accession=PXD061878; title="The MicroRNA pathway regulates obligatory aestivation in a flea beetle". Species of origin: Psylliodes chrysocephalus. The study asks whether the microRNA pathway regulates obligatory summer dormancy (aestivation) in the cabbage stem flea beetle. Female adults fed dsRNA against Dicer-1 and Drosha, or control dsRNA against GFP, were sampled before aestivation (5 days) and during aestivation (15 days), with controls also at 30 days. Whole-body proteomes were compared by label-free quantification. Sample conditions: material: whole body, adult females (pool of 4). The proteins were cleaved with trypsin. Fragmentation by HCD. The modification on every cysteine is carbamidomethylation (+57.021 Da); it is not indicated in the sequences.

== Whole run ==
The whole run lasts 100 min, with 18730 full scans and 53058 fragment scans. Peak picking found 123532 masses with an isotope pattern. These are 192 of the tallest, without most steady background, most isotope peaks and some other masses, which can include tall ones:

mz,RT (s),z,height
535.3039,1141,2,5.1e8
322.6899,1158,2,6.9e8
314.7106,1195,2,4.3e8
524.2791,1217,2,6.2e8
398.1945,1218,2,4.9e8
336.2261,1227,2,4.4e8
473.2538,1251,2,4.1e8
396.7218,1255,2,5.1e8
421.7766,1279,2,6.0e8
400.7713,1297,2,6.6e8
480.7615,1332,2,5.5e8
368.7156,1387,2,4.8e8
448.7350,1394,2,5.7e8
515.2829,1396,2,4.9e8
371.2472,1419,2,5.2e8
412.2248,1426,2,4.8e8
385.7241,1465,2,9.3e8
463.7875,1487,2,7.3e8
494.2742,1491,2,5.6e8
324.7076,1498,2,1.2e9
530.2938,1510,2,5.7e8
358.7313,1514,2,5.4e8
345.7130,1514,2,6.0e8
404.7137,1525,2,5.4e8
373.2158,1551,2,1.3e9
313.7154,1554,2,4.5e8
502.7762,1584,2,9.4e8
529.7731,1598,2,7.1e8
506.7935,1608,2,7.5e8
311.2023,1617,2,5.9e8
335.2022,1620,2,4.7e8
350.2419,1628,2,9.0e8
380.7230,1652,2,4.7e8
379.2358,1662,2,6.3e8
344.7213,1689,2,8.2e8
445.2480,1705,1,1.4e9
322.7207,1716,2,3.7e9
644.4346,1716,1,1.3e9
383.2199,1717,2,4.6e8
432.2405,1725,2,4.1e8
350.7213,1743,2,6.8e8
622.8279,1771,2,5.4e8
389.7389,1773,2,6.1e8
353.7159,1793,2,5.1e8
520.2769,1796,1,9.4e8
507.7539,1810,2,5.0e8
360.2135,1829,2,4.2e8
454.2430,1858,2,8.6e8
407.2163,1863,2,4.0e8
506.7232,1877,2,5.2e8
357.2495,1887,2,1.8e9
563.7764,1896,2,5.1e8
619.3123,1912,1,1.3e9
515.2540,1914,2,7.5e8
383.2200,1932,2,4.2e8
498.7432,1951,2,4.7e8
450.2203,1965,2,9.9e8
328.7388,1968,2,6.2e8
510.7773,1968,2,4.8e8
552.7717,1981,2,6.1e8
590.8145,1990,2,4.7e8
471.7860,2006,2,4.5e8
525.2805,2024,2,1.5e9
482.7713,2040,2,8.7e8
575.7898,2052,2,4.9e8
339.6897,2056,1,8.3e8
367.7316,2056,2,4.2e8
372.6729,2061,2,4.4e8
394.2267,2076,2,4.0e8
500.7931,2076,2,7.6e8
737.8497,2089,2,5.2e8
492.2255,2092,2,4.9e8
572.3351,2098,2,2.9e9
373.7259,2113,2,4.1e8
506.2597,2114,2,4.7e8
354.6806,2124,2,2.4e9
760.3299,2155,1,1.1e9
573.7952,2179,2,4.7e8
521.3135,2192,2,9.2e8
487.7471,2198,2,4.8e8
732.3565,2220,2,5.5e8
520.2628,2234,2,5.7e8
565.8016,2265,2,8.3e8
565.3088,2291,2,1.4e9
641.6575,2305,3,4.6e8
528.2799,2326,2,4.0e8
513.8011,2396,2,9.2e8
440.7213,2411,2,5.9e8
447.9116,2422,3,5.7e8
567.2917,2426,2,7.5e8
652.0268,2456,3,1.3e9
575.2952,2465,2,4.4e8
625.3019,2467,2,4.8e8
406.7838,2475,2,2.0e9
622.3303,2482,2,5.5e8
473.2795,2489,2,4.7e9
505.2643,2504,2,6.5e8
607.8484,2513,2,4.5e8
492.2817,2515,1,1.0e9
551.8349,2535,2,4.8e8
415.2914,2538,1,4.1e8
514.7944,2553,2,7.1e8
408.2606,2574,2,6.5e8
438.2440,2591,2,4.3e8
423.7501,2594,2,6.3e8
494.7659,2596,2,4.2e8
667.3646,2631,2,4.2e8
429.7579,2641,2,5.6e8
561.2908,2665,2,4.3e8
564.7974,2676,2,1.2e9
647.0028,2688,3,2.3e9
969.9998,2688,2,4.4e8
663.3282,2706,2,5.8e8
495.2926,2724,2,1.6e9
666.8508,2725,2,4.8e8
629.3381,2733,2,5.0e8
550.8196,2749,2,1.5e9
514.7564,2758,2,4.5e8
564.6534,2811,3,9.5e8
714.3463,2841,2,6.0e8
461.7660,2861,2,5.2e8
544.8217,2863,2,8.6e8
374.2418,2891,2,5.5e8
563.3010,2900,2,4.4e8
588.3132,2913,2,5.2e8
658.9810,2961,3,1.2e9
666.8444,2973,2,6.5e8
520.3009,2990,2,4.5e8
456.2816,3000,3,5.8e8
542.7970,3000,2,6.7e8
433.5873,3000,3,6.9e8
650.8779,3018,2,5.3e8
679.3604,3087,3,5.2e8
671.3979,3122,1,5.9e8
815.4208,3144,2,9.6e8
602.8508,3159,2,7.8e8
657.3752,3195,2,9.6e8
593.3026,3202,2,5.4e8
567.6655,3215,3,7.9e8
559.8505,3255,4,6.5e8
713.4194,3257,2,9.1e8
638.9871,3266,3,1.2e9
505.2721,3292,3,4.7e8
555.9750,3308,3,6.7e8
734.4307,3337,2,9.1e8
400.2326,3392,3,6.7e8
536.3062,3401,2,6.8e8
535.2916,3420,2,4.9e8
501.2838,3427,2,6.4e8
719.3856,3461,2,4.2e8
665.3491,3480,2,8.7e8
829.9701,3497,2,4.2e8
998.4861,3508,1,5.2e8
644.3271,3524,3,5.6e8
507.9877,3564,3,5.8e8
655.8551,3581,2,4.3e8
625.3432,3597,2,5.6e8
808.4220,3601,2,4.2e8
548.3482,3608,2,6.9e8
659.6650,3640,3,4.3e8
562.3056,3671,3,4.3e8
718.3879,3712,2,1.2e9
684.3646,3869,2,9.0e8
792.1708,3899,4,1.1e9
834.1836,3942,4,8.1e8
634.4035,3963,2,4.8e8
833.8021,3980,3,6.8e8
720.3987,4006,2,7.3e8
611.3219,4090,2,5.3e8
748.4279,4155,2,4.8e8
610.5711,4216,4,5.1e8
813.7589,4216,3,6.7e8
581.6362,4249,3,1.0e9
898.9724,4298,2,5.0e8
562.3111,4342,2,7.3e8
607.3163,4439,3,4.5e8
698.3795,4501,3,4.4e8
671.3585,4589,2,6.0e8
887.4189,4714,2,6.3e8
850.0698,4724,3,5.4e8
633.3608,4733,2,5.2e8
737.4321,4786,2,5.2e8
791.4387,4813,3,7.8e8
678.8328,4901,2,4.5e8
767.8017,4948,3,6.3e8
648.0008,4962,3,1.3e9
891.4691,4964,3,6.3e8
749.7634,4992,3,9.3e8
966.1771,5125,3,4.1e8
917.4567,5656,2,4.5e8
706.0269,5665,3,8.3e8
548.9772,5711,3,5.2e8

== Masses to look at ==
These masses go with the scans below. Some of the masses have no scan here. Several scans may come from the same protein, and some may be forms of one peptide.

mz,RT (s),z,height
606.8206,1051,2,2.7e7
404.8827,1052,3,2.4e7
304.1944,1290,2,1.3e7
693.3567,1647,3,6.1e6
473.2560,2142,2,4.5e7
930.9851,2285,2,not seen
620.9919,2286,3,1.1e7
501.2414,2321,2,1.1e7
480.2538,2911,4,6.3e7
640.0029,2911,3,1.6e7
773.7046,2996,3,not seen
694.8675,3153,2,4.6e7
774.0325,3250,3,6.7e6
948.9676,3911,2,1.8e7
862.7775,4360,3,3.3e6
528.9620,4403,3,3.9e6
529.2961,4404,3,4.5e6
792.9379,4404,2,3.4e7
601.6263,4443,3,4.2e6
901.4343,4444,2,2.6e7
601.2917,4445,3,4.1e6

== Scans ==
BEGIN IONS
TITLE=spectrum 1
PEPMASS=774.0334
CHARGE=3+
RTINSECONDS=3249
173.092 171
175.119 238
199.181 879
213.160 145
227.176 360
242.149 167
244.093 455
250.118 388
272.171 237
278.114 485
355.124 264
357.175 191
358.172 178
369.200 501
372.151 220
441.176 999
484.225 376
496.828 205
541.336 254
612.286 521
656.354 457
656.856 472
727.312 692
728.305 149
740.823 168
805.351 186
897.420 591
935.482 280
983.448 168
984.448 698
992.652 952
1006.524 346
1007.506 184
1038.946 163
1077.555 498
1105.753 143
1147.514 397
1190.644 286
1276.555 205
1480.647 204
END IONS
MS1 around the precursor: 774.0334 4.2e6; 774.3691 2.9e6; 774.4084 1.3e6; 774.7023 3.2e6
ID: LLQDQIEGFEYSGIDQN[+0.9840]GHR, firm
Protein: Uncharacterized protein (PSYICH_LOCUS4384, A0A9P0CR35)
Fragment assignments: 175.119 = y1, 199.181 = a2, 227.176 = b2, 242.149 = internal LQ, 244.093 = internal QD, 357.175 = internal LQD, 369.200 = y3, 372.151 = internal QDQ, 484.225 = y4, 612.286 = y5, 727.312 = y6, 740.823 = y13^2+, 805.351 = y14^2+, 897.420 = y8, 984.448 = y9, 1038.946 = y18-NH3^2+, 1147.514 = y10, 1276.555 = y11, 1480.647 = y13

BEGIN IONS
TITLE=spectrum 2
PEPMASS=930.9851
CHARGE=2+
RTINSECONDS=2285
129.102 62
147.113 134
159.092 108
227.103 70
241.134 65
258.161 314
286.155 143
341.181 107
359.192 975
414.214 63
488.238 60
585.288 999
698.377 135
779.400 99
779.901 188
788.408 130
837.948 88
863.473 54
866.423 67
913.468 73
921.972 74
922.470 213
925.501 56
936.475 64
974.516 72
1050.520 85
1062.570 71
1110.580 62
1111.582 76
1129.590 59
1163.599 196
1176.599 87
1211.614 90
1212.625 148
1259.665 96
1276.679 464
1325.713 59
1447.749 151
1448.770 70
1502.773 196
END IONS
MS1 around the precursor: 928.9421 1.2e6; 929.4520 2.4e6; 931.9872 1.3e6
ID: WVQGTLNHNIIPEPDK, firm
Protein: Uncharacterized protein (PSYICH_LOCUS4384, A0A9P0CR35)
Fragment assignments: 129.102 = y1-H2O, 147.113 = y1, 159.092 = W immonium, 227.103 = internal PE, 258.161 = a2, 286.155 = b2, 341.181 = y3-H2O, 359.192 = y3, 414.214 = b3, 488.238 = y4, 585.288 = y5, 698.377 = y6, 779.400 = y14-H2O^2+, 779.901 = y14-NH3^2+, 788.408 = y14^2+, 837.948 = y15^2+, 921.972 = precursor-H2O^2+, 922.470 = precursor-NH3^2+, 925.501 = y8, 936.475 = b8, 1050.520 = b9, 1062.570 = y9, 1163.599 = b10, 1176.599 = y10, 1259.665 = b11-NH3, 1276.679 = b11, 1447.749 = y13, 1502.773 = b13

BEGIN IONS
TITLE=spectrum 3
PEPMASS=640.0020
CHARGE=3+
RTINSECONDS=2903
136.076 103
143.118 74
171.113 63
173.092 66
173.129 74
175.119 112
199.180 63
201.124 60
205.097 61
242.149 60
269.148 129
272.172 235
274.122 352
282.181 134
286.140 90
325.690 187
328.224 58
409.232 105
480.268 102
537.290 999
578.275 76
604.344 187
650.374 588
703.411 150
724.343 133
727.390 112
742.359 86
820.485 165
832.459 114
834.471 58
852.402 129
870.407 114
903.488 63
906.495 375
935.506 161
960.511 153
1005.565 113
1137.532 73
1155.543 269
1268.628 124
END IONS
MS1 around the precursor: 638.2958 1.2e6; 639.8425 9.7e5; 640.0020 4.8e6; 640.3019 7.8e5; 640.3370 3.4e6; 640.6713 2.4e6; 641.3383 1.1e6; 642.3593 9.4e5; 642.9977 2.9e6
ID: EASFHGIQLDGLLGAHPR, firm
Protein: Uncharacterized protein (PSYICH_LOCUS4384, A0A9P0CR35)
Fragment assignments: 143.118 = internal GI-CO, 171.113 = internal GI, 173.092 = a2, 175.119 = y1, 242.149 = internal IQ, 269.148 = y5^2+, 272.172 = y2, 286.140 = internal LDG, 325.690 = y6^2+, 409.232 = y3, 480.268 = y4, 537.290 = y5, 578.275 = b11^2+, 650.374 = y6, 724.343 = b7-H2O, 742.359 = b7, 820.485 = y8, 852.402 = b8-H2O, 870.407 = b8, 935.506 = y9, 1137.532 = b11-H2O, 1155.543 = b11, 1268.628 = b12

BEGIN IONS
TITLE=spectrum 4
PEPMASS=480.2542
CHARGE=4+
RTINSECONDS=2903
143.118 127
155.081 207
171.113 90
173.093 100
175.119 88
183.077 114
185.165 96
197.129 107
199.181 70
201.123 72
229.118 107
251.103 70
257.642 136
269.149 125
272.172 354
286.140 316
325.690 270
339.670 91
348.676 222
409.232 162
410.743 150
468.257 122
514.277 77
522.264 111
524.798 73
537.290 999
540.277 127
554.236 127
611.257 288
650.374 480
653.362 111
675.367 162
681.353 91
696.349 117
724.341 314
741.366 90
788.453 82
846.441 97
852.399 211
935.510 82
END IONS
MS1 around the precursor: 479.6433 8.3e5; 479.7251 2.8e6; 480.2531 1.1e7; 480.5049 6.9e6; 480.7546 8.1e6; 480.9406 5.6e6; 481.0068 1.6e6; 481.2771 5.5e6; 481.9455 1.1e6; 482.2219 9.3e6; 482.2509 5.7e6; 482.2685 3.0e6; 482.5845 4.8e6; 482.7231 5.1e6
Same neutral mass as scan 3, in a different charge state and at about the same time. The peaks in common include that scan's y1, y2, y3, y5, y5^2+, y6, y6^2+ and y9.
ID: EASFHGIQLDGLLGAHPR, good
Protein: Uncharacterized protein (PSYICH_LOCUS4384, A0A9P0CR35)
Fragment assignments: 143.118 = internal GI-CO, 171.113 = internal GI, 173.093 = a2, 175.119 = y1, 183.077 = b2-H2O, 201.123 = internal LD-CO, 229.118 = internal LD, 269.149 = y5^2+, 272.172 = y2, 286.140 = internal LDG, 325.690 = y6^2+, 409.232 = y3, 410.743 = y8^2+, 468.257 = y9^2+, 524.798 = y10^2+, 537.290 = y5, 554.236 = b5-H2O, 611.257 = b6-H2O, 650.374 = y6, 724.341 = b7-H2O, 852.399 = b8-H2O, 935.510 = y9

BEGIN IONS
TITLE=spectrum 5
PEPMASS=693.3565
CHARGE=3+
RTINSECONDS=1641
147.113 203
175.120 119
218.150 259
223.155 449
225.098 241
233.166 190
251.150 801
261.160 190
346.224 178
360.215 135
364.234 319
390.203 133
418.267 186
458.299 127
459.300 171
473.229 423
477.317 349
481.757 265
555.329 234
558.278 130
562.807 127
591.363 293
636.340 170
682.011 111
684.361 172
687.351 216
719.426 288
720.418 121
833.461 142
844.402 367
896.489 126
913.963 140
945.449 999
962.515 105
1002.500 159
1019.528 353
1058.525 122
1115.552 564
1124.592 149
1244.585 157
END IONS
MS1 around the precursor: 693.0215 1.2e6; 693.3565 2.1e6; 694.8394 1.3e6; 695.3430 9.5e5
ID: HLLLNQNEGITCEHSIAK via the M+1 peak, firm
Protein: Uncharacterized protein (PSYICH_LOCUS4384, A0A9P0CR35)
Fragment assignments: 147.113 = y1, 218.150 = y2, 223.155 = a2, 225.098 = internal HS, 251.150 = b2, 346.224 = b3-H2O, 360.215 = b6^2+, 364.234 = b3, 418.267 = y4, 459.300 = b4-H2O, 473.229 = y8^2+, 477.317 = b4, 481.757 = b8^2+, 555.329 = y5, 558.278 = y10^2+, 591.363 = b5, 684.361 = y6, 687.351 = precursor-NH3^3+, 719.426 = b6, 833.461 = b7, 844.402 = y7, 913.963 = y16^2+, 945.449 = y8, 962.515 = b8, 1002.500 = b9-NH3, 1019.528 = b9, 1058.525 = y9, 1115.552 = y10, 1244.585 = y11

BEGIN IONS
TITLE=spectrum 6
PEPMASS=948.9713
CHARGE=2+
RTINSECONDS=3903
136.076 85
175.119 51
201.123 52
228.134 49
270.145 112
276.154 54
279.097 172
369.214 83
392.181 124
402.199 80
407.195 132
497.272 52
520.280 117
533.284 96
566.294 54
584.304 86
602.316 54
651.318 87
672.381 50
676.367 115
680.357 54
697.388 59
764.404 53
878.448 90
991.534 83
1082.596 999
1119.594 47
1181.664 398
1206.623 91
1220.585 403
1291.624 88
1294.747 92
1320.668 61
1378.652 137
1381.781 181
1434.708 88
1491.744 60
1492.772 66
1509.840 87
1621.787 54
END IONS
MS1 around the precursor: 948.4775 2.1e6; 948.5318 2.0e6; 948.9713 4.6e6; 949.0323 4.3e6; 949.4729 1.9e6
ID: YDLANNSQLNLMLMEK, good
Protein: Uncharacterized protein (PSYICH_LOCUS4384, A0A9P0CR35)
Fragment assignments: 136.076 = Y immonium, 276.154 = y2, 279.097 = b2, 392.181 = b3, 407.195 = y3, 520.280 = y4, 651.318 = y5, 764.404 = y6, 878.448 = y7, 991.534 = y8, 1119.594 = y9, 1206.623 = y10, 1320.668 = y11, 1434.708 = y12, 1621.787 = b14
Further peaks fit a co-eluting peptide: ISSVQSIVPALELANAQR [z=2] - 175.119 = y1, 201.123 = b2, 602.316 = b6, 672.381 = y6, 1082.596 = y10, 1181.664 = y11, 1294.747 = y12, 1381.781 = y13, 1509.840 = y14

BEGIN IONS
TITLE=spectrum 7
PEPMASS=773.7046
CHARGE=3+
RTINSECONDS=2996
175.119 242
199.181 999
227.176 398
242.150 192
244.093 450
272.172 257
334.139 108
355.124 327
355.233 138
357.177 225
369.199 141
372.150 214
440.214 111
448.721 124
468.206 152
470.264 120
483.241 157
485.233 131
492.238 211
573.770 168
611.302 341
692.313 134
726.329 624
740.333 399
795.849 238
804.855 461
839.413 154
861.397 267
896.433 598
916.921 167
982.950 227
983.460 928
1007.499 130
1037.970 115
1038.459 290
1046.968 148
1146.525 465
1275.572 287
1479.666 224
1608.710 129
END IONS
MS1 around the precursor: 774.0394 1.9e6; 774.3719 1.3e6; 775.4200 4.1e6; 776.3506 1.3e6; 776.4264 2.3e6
Against scan 1, this peptide measures about 0.99 Da lighter. Recurring here: scan 1's b2, y1 and y3. Moved by the same mass: that scan's y4 to 483.241, y5 to 611.302, y6 to 726.329, y8 to 896.433, y9 to 983.460.
ID: LLQDQIEGFEYSGIDQNGHR, firm
Protein: Uncharacterized protein (PSYICH_LOCUS4384, A0A9P0CR35)
Fragment assignments: 175.119 = y1, 199.181 = a2, 227.176 = b2, 242.150 = internal LQ, 244.093 = internal QD, 334.139 = internal EGF, 355.233 = b3, 357.177 = internal LQD, 369.199 = y3, 372.150 = internal QDQ, 448.721 = y8^2+, 470.264 = b4, 483.241 = y4, 485.233 = internal LQDQ, 492.238 = y9^2+, 573.770 = y10^2+, 611.302 = y5, 726.329 = y6, 740.333 = y13^2+, 795.849 = y14-H2O^2+, 804.855 = y14^2+, 839.413 = y7, 861.397 = y15^2+, 896.433 = y8, 916.921 = y16-NH3^2+, 982.950 = y17^2+, 983.460 = y9, 1037.970 = y18-H2O^2+, 1038.459 = y18-NH3^2+, 1046.968 = y18^2+, 1146.525 = y10, 1275.572 = y11, 1479.666 = y13, 1608.710 = y14

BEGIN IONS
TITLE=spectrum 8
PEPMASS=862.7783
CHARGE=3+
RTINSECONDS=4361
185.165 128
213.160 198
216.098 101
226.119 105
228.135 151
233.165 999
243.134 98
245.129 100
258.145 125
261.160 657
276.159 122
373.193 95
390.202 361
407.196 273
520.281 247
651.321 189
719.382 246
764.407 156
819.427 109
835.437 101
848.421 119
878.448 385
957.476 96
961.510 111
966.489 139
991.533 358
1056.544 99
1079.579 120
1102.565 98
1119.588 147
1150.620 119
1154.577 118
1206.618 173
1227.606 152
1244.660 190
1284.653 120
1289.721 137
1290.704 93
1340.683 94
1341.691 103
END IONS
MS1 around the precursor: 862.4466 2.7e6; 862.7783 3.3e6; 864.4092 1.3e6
ID: FLEIGKYDLANNSQLNLMLMEK via the M+2 peak, firm
Protein: Uncharacterized protein (PSYICH_LOCUS4384, A0A9P0CR35)
Fragment assignments: 216.098 = internal SQ, 228.135 = internal LN, 233.165 = a2, 243.134 = internal LE, 245.129 = internal LM, 258.145 = y2-H2O, 261.160 = b2, 276.159 = y2, 390.202 = b3, 407.196 = y3, 520.281 = y4, 651.321 = y5, 764.407 = y6, 878.448 = y7, 966.489 = b8, 991.533 = y8, 1079.579 = b9, 1102.565 = y9-NH3, 1119.588 = y9, 1150.620 = b10, 1206.618 = y10

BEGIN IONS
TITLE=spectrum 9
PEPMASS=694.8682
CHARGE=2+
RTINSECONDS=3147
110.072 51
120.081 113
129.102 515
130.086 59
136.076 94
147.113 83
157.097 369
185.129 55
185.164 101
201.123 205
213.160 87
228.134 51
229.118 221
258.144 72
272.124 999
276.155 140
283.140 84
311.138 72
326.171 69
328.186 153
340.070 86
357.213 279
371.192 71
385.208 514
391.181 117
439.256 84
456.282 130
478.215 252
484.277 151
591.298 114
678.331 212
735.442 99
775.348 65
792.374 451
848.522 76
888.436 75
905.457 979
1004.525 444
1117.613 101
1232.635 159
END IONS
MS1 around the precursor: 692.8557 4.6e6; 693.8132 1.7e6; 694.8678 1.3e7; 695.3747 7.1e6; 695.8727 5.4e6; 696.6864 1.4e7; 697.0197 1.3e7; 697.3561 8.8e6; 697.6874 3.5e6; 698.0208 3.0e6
ID: GVDLVLNSLSDEK, firm
Protein: Uncharacterized protein (PSYICH_LOCUS4384, A0A9P0CR35)
Fragment assignments: 129.102 = a2, 130.086 = y1-NH3, 147.113 = y1, 157.097 = b2, 185.164 = internal LV-CO, 201.123 = internal SL, 213.160 = internal LV, 228.134 = internal LN, 229.118 = internal DL, 258.144 = y2-H2O, 272.124 = b3, 276.155 = y2, 328.186 = internal VDL, 357.213 = a4, 385.208 = b4, 391.181 = y3, 456.282 = a5, 478.215 = y4, 484.277 = b5, 591.298 = y5, 678.331 = y6, 775.348 = y7-NH3, 792.374 = y7, 888.436 = y8-NH3, 905.457 = y8, 1004.525 = y9, 1117.613 = y10, 1232.635 = y11

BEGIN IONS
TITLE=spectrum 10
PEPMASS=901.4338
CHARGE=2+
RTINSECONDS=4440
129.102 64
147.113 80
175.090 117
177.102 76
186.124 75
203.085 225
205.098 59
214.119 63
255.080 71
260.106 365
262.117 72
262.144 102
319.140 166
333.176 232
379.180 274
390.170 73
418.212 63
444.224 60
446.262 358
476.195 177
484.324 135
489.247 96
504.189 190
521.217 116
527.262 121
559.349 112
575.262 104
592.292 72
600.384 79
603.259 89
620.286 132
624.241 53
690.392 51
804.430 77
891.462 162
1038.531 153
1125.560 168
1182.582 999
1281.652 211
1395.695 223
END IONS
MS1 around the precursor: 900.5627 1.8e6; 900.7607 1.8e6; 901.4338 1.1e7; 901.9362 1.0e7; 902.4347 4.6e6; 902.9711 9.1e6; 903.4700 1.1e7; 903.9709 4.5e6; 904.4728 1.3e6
ID: MAGFNVGSFSNMILADK, firm
Protein: Uncharacterized protein (PSYICH_LOCUS4384, A0A9P0CR35)
Fragment assignments: 129.102 = y1-H2O, 147.113 = y1, 175.090 = a2, 177.102 = internal GF-CO, 186.124 = internal NV-CO, 203.085 = b2, 205.098 = internal GF, 214.119 = internal NV, 260.106 = b3, 262.117 = internal FN, 319.140 = internal GFN, 333.176 = y3, 418.212 = internal GFNV, 446.262 = y4, 504.189 = b5-NH3, 521.217 = b5, 559.349 = y5, 592.292 = a6, 603.259 = b6-NH3, 620.286 = b6, 690.392 = y6, 804.430 = y7, 891.462 = y8, 1038.531 = y9, 1125.560 = y10, 1182.582 = y11, 1281.652 = y12, 1395.695 = y13

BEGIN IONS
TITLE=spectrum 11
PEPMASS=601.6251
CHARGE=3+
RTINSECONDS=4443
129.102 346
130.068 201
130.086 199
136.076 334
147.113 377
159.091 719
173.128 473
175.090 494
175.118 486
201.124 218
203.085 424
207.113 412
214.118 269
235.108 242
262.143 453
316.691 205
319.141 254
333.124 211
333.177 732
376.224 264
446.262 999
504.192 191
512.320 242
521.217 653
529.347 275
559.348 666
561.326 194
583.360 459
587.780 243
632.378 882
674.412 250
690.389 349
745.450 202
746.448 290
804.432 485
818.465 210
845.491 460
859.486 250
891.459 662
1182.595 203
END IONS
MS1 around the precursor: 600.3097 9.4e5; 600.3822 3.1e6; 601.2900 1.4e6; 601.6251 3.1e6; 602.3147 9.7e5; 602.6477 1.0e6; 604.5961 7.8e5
ID: MAGFNVGSFSNMILADK via the M+1 peak, firm
Protein: Uncharacterized protein (PSYICH_LOCUS4384, A0A9P0CR35)
Fragment assignments: 129.102 = y1-H2O, 130.086 = y1-NH3, 147.113 = y1, 175.090 = a2, 203.085 = b2, 207.113 = internal SF-CO, 214.118 = internal NV, 235.108 = internal SF, 262.143 = y2, 319.141 = internal GFN, 333.124 = internal SNM, 333.177 = y3, 446.262 = y4, 504.192 = b5-NH3, 521.217 = b5, 559.348 = y5, 690.389 = y6, 804.432 = y7, 891.459 = y8, 1182.595 = y11

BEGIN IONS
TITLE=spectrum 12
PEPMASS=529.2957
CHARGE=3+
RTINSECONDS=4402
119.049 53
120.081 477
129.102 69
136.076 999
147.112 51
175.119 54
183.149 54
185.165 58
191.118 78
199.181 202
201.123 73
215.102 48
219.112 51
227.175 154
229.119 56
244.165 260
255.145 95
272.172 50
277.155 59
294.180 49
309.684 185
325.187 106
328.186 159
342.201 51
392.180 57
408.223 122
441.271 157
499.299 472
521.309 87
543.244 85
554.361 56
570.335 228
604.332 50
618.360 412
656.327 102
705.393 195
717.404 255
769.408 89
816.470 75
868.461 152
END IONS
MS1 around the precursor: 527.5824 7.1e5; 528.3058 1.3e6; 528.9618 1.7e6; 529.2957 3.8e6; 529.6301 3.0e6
ID: ILVDIYYSPINFK via the M+1 peak, firm
Protein: Uncharacterized protein (PSYICH_LOCUS4384, A0A9P0CR35)
Fragment assignments: 120.081 = F immonium, 129.102 = y1-H2O, 136.076 = Y immonium, 147.112 = y1, 199.181 = a2, 201.123 = internal DI-CO, 215.102 = internal VD, 227.175 = b2, 229.119 = internal DI, 277.155 = y2-NH3, 294.180 = y2, 309.684 = y5^2+, 325.187 = internal PIN, 328.186 = internal LVD, 392.180 = internal DIY, 408.223 = y3, 441.271 = b4, 521.309 = y4, 618.360 = y5, 705.393 = y6, 868.461 = y7

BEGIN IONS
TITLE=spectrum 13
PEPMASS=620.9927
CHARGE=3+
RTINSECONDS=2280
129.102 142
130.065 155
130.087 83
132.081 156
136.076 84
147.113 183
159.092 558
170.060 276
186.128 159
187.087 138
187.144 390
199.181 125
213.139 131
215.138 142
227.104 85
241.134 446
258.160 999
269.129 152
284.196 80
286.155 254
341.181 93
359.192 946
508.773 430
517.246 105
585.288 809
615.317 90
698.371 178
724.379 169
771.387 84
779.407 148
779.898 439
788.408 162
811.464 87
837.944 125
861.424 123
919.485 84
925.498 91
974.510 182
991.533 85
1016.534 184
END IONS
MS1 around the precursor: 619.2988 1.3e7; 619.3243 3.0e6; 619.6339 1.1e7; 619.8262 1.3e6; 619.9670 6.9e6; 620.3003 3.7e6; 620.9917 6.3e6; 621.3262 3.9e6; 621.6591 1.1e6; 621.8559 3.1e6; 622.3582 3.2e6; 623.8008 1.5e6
The same neutral mass as scan 2, in a different charge state and at about the same time. Shared peaks include scan 2's b2, y1, y3, y5, y6, y8, y14^2+ and y15^2+.
ID: WVQGTLNHNIIPEPDK, firm
Protein: Uncharacterized protein (PSYICH_LOCUS4384, A0A9P0CR35)
Fragment assignments: 129.102 = y1-H2O, 130.087 = y1-NH3, 147.113 = y1, 159.092 = W immonium, 187.144 = internal TL-CO, 215.138 = internal TL, 227.104 = internal PE, 258.160 = a2, 286.155 = b2, 341.181 = y3-H2O, 359.192 = y3, 517.246 = b9-NH3^2+, 585.288 = y5, 615.317 = precursor-NH3^3+, 698.371 = y6, 724.379 = y13^2+, 779.407 = y14-H2O^2+, 779.898 = y14-NH3^2+, 788.408 = y14^2+, 837.944 = y15^2+, 925.498 = y8

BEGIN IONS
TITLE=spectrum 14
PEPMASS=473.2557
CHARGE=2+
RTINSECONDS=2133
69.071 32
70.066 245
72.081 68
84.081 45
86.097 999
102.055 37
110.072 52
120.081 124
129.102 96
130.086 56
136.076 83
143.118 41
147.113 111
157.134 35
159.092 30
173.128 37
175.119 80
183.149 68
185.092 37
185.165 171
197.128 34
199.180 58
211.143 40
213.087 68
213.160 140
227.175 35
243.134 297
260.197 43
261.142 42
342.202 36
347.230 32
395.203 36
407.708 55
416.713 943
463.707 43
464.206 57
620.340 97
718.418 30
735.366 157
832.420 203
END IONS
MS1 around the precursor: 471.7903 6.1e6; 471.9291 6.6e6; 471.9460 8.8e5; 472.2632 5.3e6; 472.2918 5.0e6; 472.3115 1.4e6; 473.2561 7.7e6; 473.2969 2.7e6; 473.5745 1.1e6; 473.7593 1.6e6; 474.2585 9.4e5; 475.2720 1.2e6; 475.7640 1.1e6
ID: IPDSWSLK, firm
Protein: Uncharacterized protein (PSYICH_LOCUS4384, A0A9P0CR35)
Fragment assignments: 70.066 = P immonium, 84.081 = K-NH3 immonium, 86.097 = L/I immonium, 129.102 = y1-H2O, 130.086 = y1-NH3, 147.113 = y1, 159.092 = W immonium, 183.149 = a2, 185.092 = internal PD-CO, 211.143 = b2, 213.087 = internal PD, 260.197 = y2, 347.230 = y3, 407.708 = y7-H2O^2+, 416.713 = y7^2+, 620.340 = y5, 735.366 = y6, 832.420 = y7

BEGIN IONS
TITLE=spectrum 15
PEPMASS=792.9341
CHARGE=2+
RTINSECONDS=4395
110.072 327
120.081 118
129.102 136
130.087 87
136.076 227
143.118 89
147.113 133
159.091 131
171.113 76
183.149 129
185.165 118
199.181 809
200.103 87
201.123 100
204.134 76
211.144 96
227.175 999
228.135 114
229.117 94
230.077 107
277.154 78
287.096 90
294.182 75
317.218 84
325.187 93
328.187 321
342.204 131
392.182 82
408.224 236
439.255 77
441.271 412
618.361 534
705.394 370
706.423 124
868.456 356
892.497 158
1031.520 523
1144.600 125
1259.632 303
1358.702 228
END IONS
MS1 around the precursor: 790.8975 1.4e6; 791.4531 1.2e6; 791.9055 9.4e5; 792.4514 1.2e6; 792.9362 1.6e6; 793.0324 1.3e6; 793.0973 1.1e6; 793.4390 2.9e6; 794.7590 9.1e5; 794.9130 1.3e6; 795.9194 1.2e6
ID: ILVDIYYSPINFK, firm
Protein: Uncharacterized protein (PSYICH_LOCUS4384, A0A9P0CR35)
Fragment assignments: 120.081 = F immonium, 129.102 = y1-H2O, 130.087 = y1-NH3, 136.076 = Y immonium, 147.113 = y1, 183.149 = internal PI-CO, 199.181 = a2, 201.123 = internal DI-CO, 211.144 = internal PI, 227.175 = b2, 228.135 = internal IN, 229.117 = internal DI, 277.154 = y2-NH3, 294.182 = y2, 325.187 = internal PIN, 328.187 = internal LVD, 392.182 = internal DIY, 408.224 = y3, 441.271 = b4, 618.361 = y5, 705.394 = y6, 868.456 = y7, 1031.520 = y8, 1144.600 = y9, 1259.632 = y10, 1358.702 = y11

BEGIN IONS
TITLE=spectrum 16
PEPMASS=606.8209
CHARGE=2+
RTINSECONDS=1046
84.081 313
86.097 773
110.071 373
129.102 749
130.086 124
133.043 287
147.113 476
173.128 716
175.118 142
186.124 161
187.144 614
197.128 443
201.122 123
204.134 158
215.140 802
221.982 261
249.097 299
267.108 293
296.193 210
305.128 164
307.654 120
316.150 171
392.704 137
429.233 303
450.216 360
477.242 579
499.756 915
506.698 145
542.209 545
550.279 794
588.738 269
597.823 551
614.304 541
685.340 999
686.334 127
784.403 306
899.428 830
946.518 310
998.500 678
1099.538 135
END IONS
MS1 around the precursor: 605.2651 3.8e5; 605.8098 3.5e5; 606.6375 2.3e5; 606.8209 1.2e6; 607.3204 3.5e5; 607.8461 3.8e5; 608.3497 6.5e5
ID: ITVDVAHTSNR, firm
Protein: Uncharacterized protein (PSYICH_LOCUS4384, A0A9P0CR35)
Fragment assignments: 86.097 = L/I immonium, 110.071 = H immonium, 173.128 = internal TV-CO, 175.118 = y1, 187.144 = a2, 197.128 = b2-H2O, 201.122 = internal TV, 215.140 = b2, 296.193 = b3-H2O, 307.654 = y5^2+, 316.150 = internal TVD, 392.704 = y7^2+, 429.233 = b4, 450.216 = y8^2+, 477.242 = y4, 499.756 = y9^2+, 550.279 = y10^2+, 597.823 = precursor-H2O^2+, 614.304 = y5, 685.340 = y6, 784.403 = y7, 899.428 = y8, 998.500 = y9, 1099.538 = y10

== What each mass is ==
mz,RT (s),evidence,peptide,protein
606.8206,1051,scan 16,ITVDVAHTSNR,Uncharacterized protein (A0A9P0CR35)
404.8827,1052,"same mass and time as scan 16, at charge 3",ITVDVAHTSNR,Uncharacterized protein (A0A9P0CR35)
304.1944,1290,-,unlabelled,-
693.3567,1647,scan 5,HLLLNQNEGITCEHSIAK via the M+1 peak,Uncharacterized protein (A0A9P0CR35)
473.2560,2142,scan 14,IPDSWSLK,Uncharacterized protein (A0A9P0CR35)
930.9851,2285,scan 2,WVQGTLNHNIIPEPDK,Uncharacterized protein (A0A9P0CR35)
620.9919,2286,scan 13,WVQGTLNHNIIPEPDK,Uncharacterized protein (A0A9P0CR35)
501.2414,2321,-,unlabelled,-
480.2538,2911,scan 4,EASFHGIQLDGLLGAHPR,Uncharacterized protein (A0A9P0CR35)
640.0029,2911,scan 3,EASFHGIQLDGLLGAHPR,Uncharacterized protein (A0A9P0CR35)
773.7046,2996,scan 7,LLQDQIEGFEYSGIDQNGHR,Uncharacterized protein (A0A9P0CR35)
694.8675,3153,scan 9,GVDLVLNSLSDEK,Uncharacterized protein (A0A9P0CR35)
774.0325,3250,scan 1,LLQDQIEGFEYSGIDQN[+0.9840]GHR,Uncharacterized protein (A0A9P0CR35)
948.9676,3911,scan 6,YDLANNSQLNLMLMEK,Uncharacterized protein (A0A9P0CR35)
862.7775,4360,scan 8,FLEIGKYDLANNSQLNLMLMEK via the M+2 peak,Uncharacterized protein (A0A9P0CR35)
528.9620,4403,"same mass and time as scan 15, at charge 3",ILVDIYYSPINFK,Uncharacterized protein (A0A9P0CR35)
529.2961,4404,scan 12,ILVDIYYSPINFK via the M+1 peak,Uncharacterized protein (A0A9P0CR35)
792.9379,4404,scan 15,ILVDIYYSPINFK,Uncharacterized protein (A0A9P0CR35)
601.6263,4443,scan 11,MAGFNVGSFSNMILADK via the M+1 peak,Uncharacterized protein (A0A9P0CR35)
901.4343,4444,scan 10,MAGFNVGSFSNMILADK,Uncharacterized protein (A0A9P0CR35)
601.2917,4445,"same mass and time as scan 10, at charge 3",MAGFNVGSFSNMILADK,Uncharacterized protein (A0A9P0CR35)

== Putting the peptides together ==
- Scans 1, 2, 3, 4, 5, 6, 7, 8, 9, 10, 11, 12, 13, 14, 15 and 16: 11 peptides of Uncharacterized protein (PSYICH_LOCUS4384, A0A9P0CR35). These scans cover residues 1312-1329, 1341-1369, 1378-1425, 1431-1438, 1535-1547 and 1561-1600 of its 2276 residues.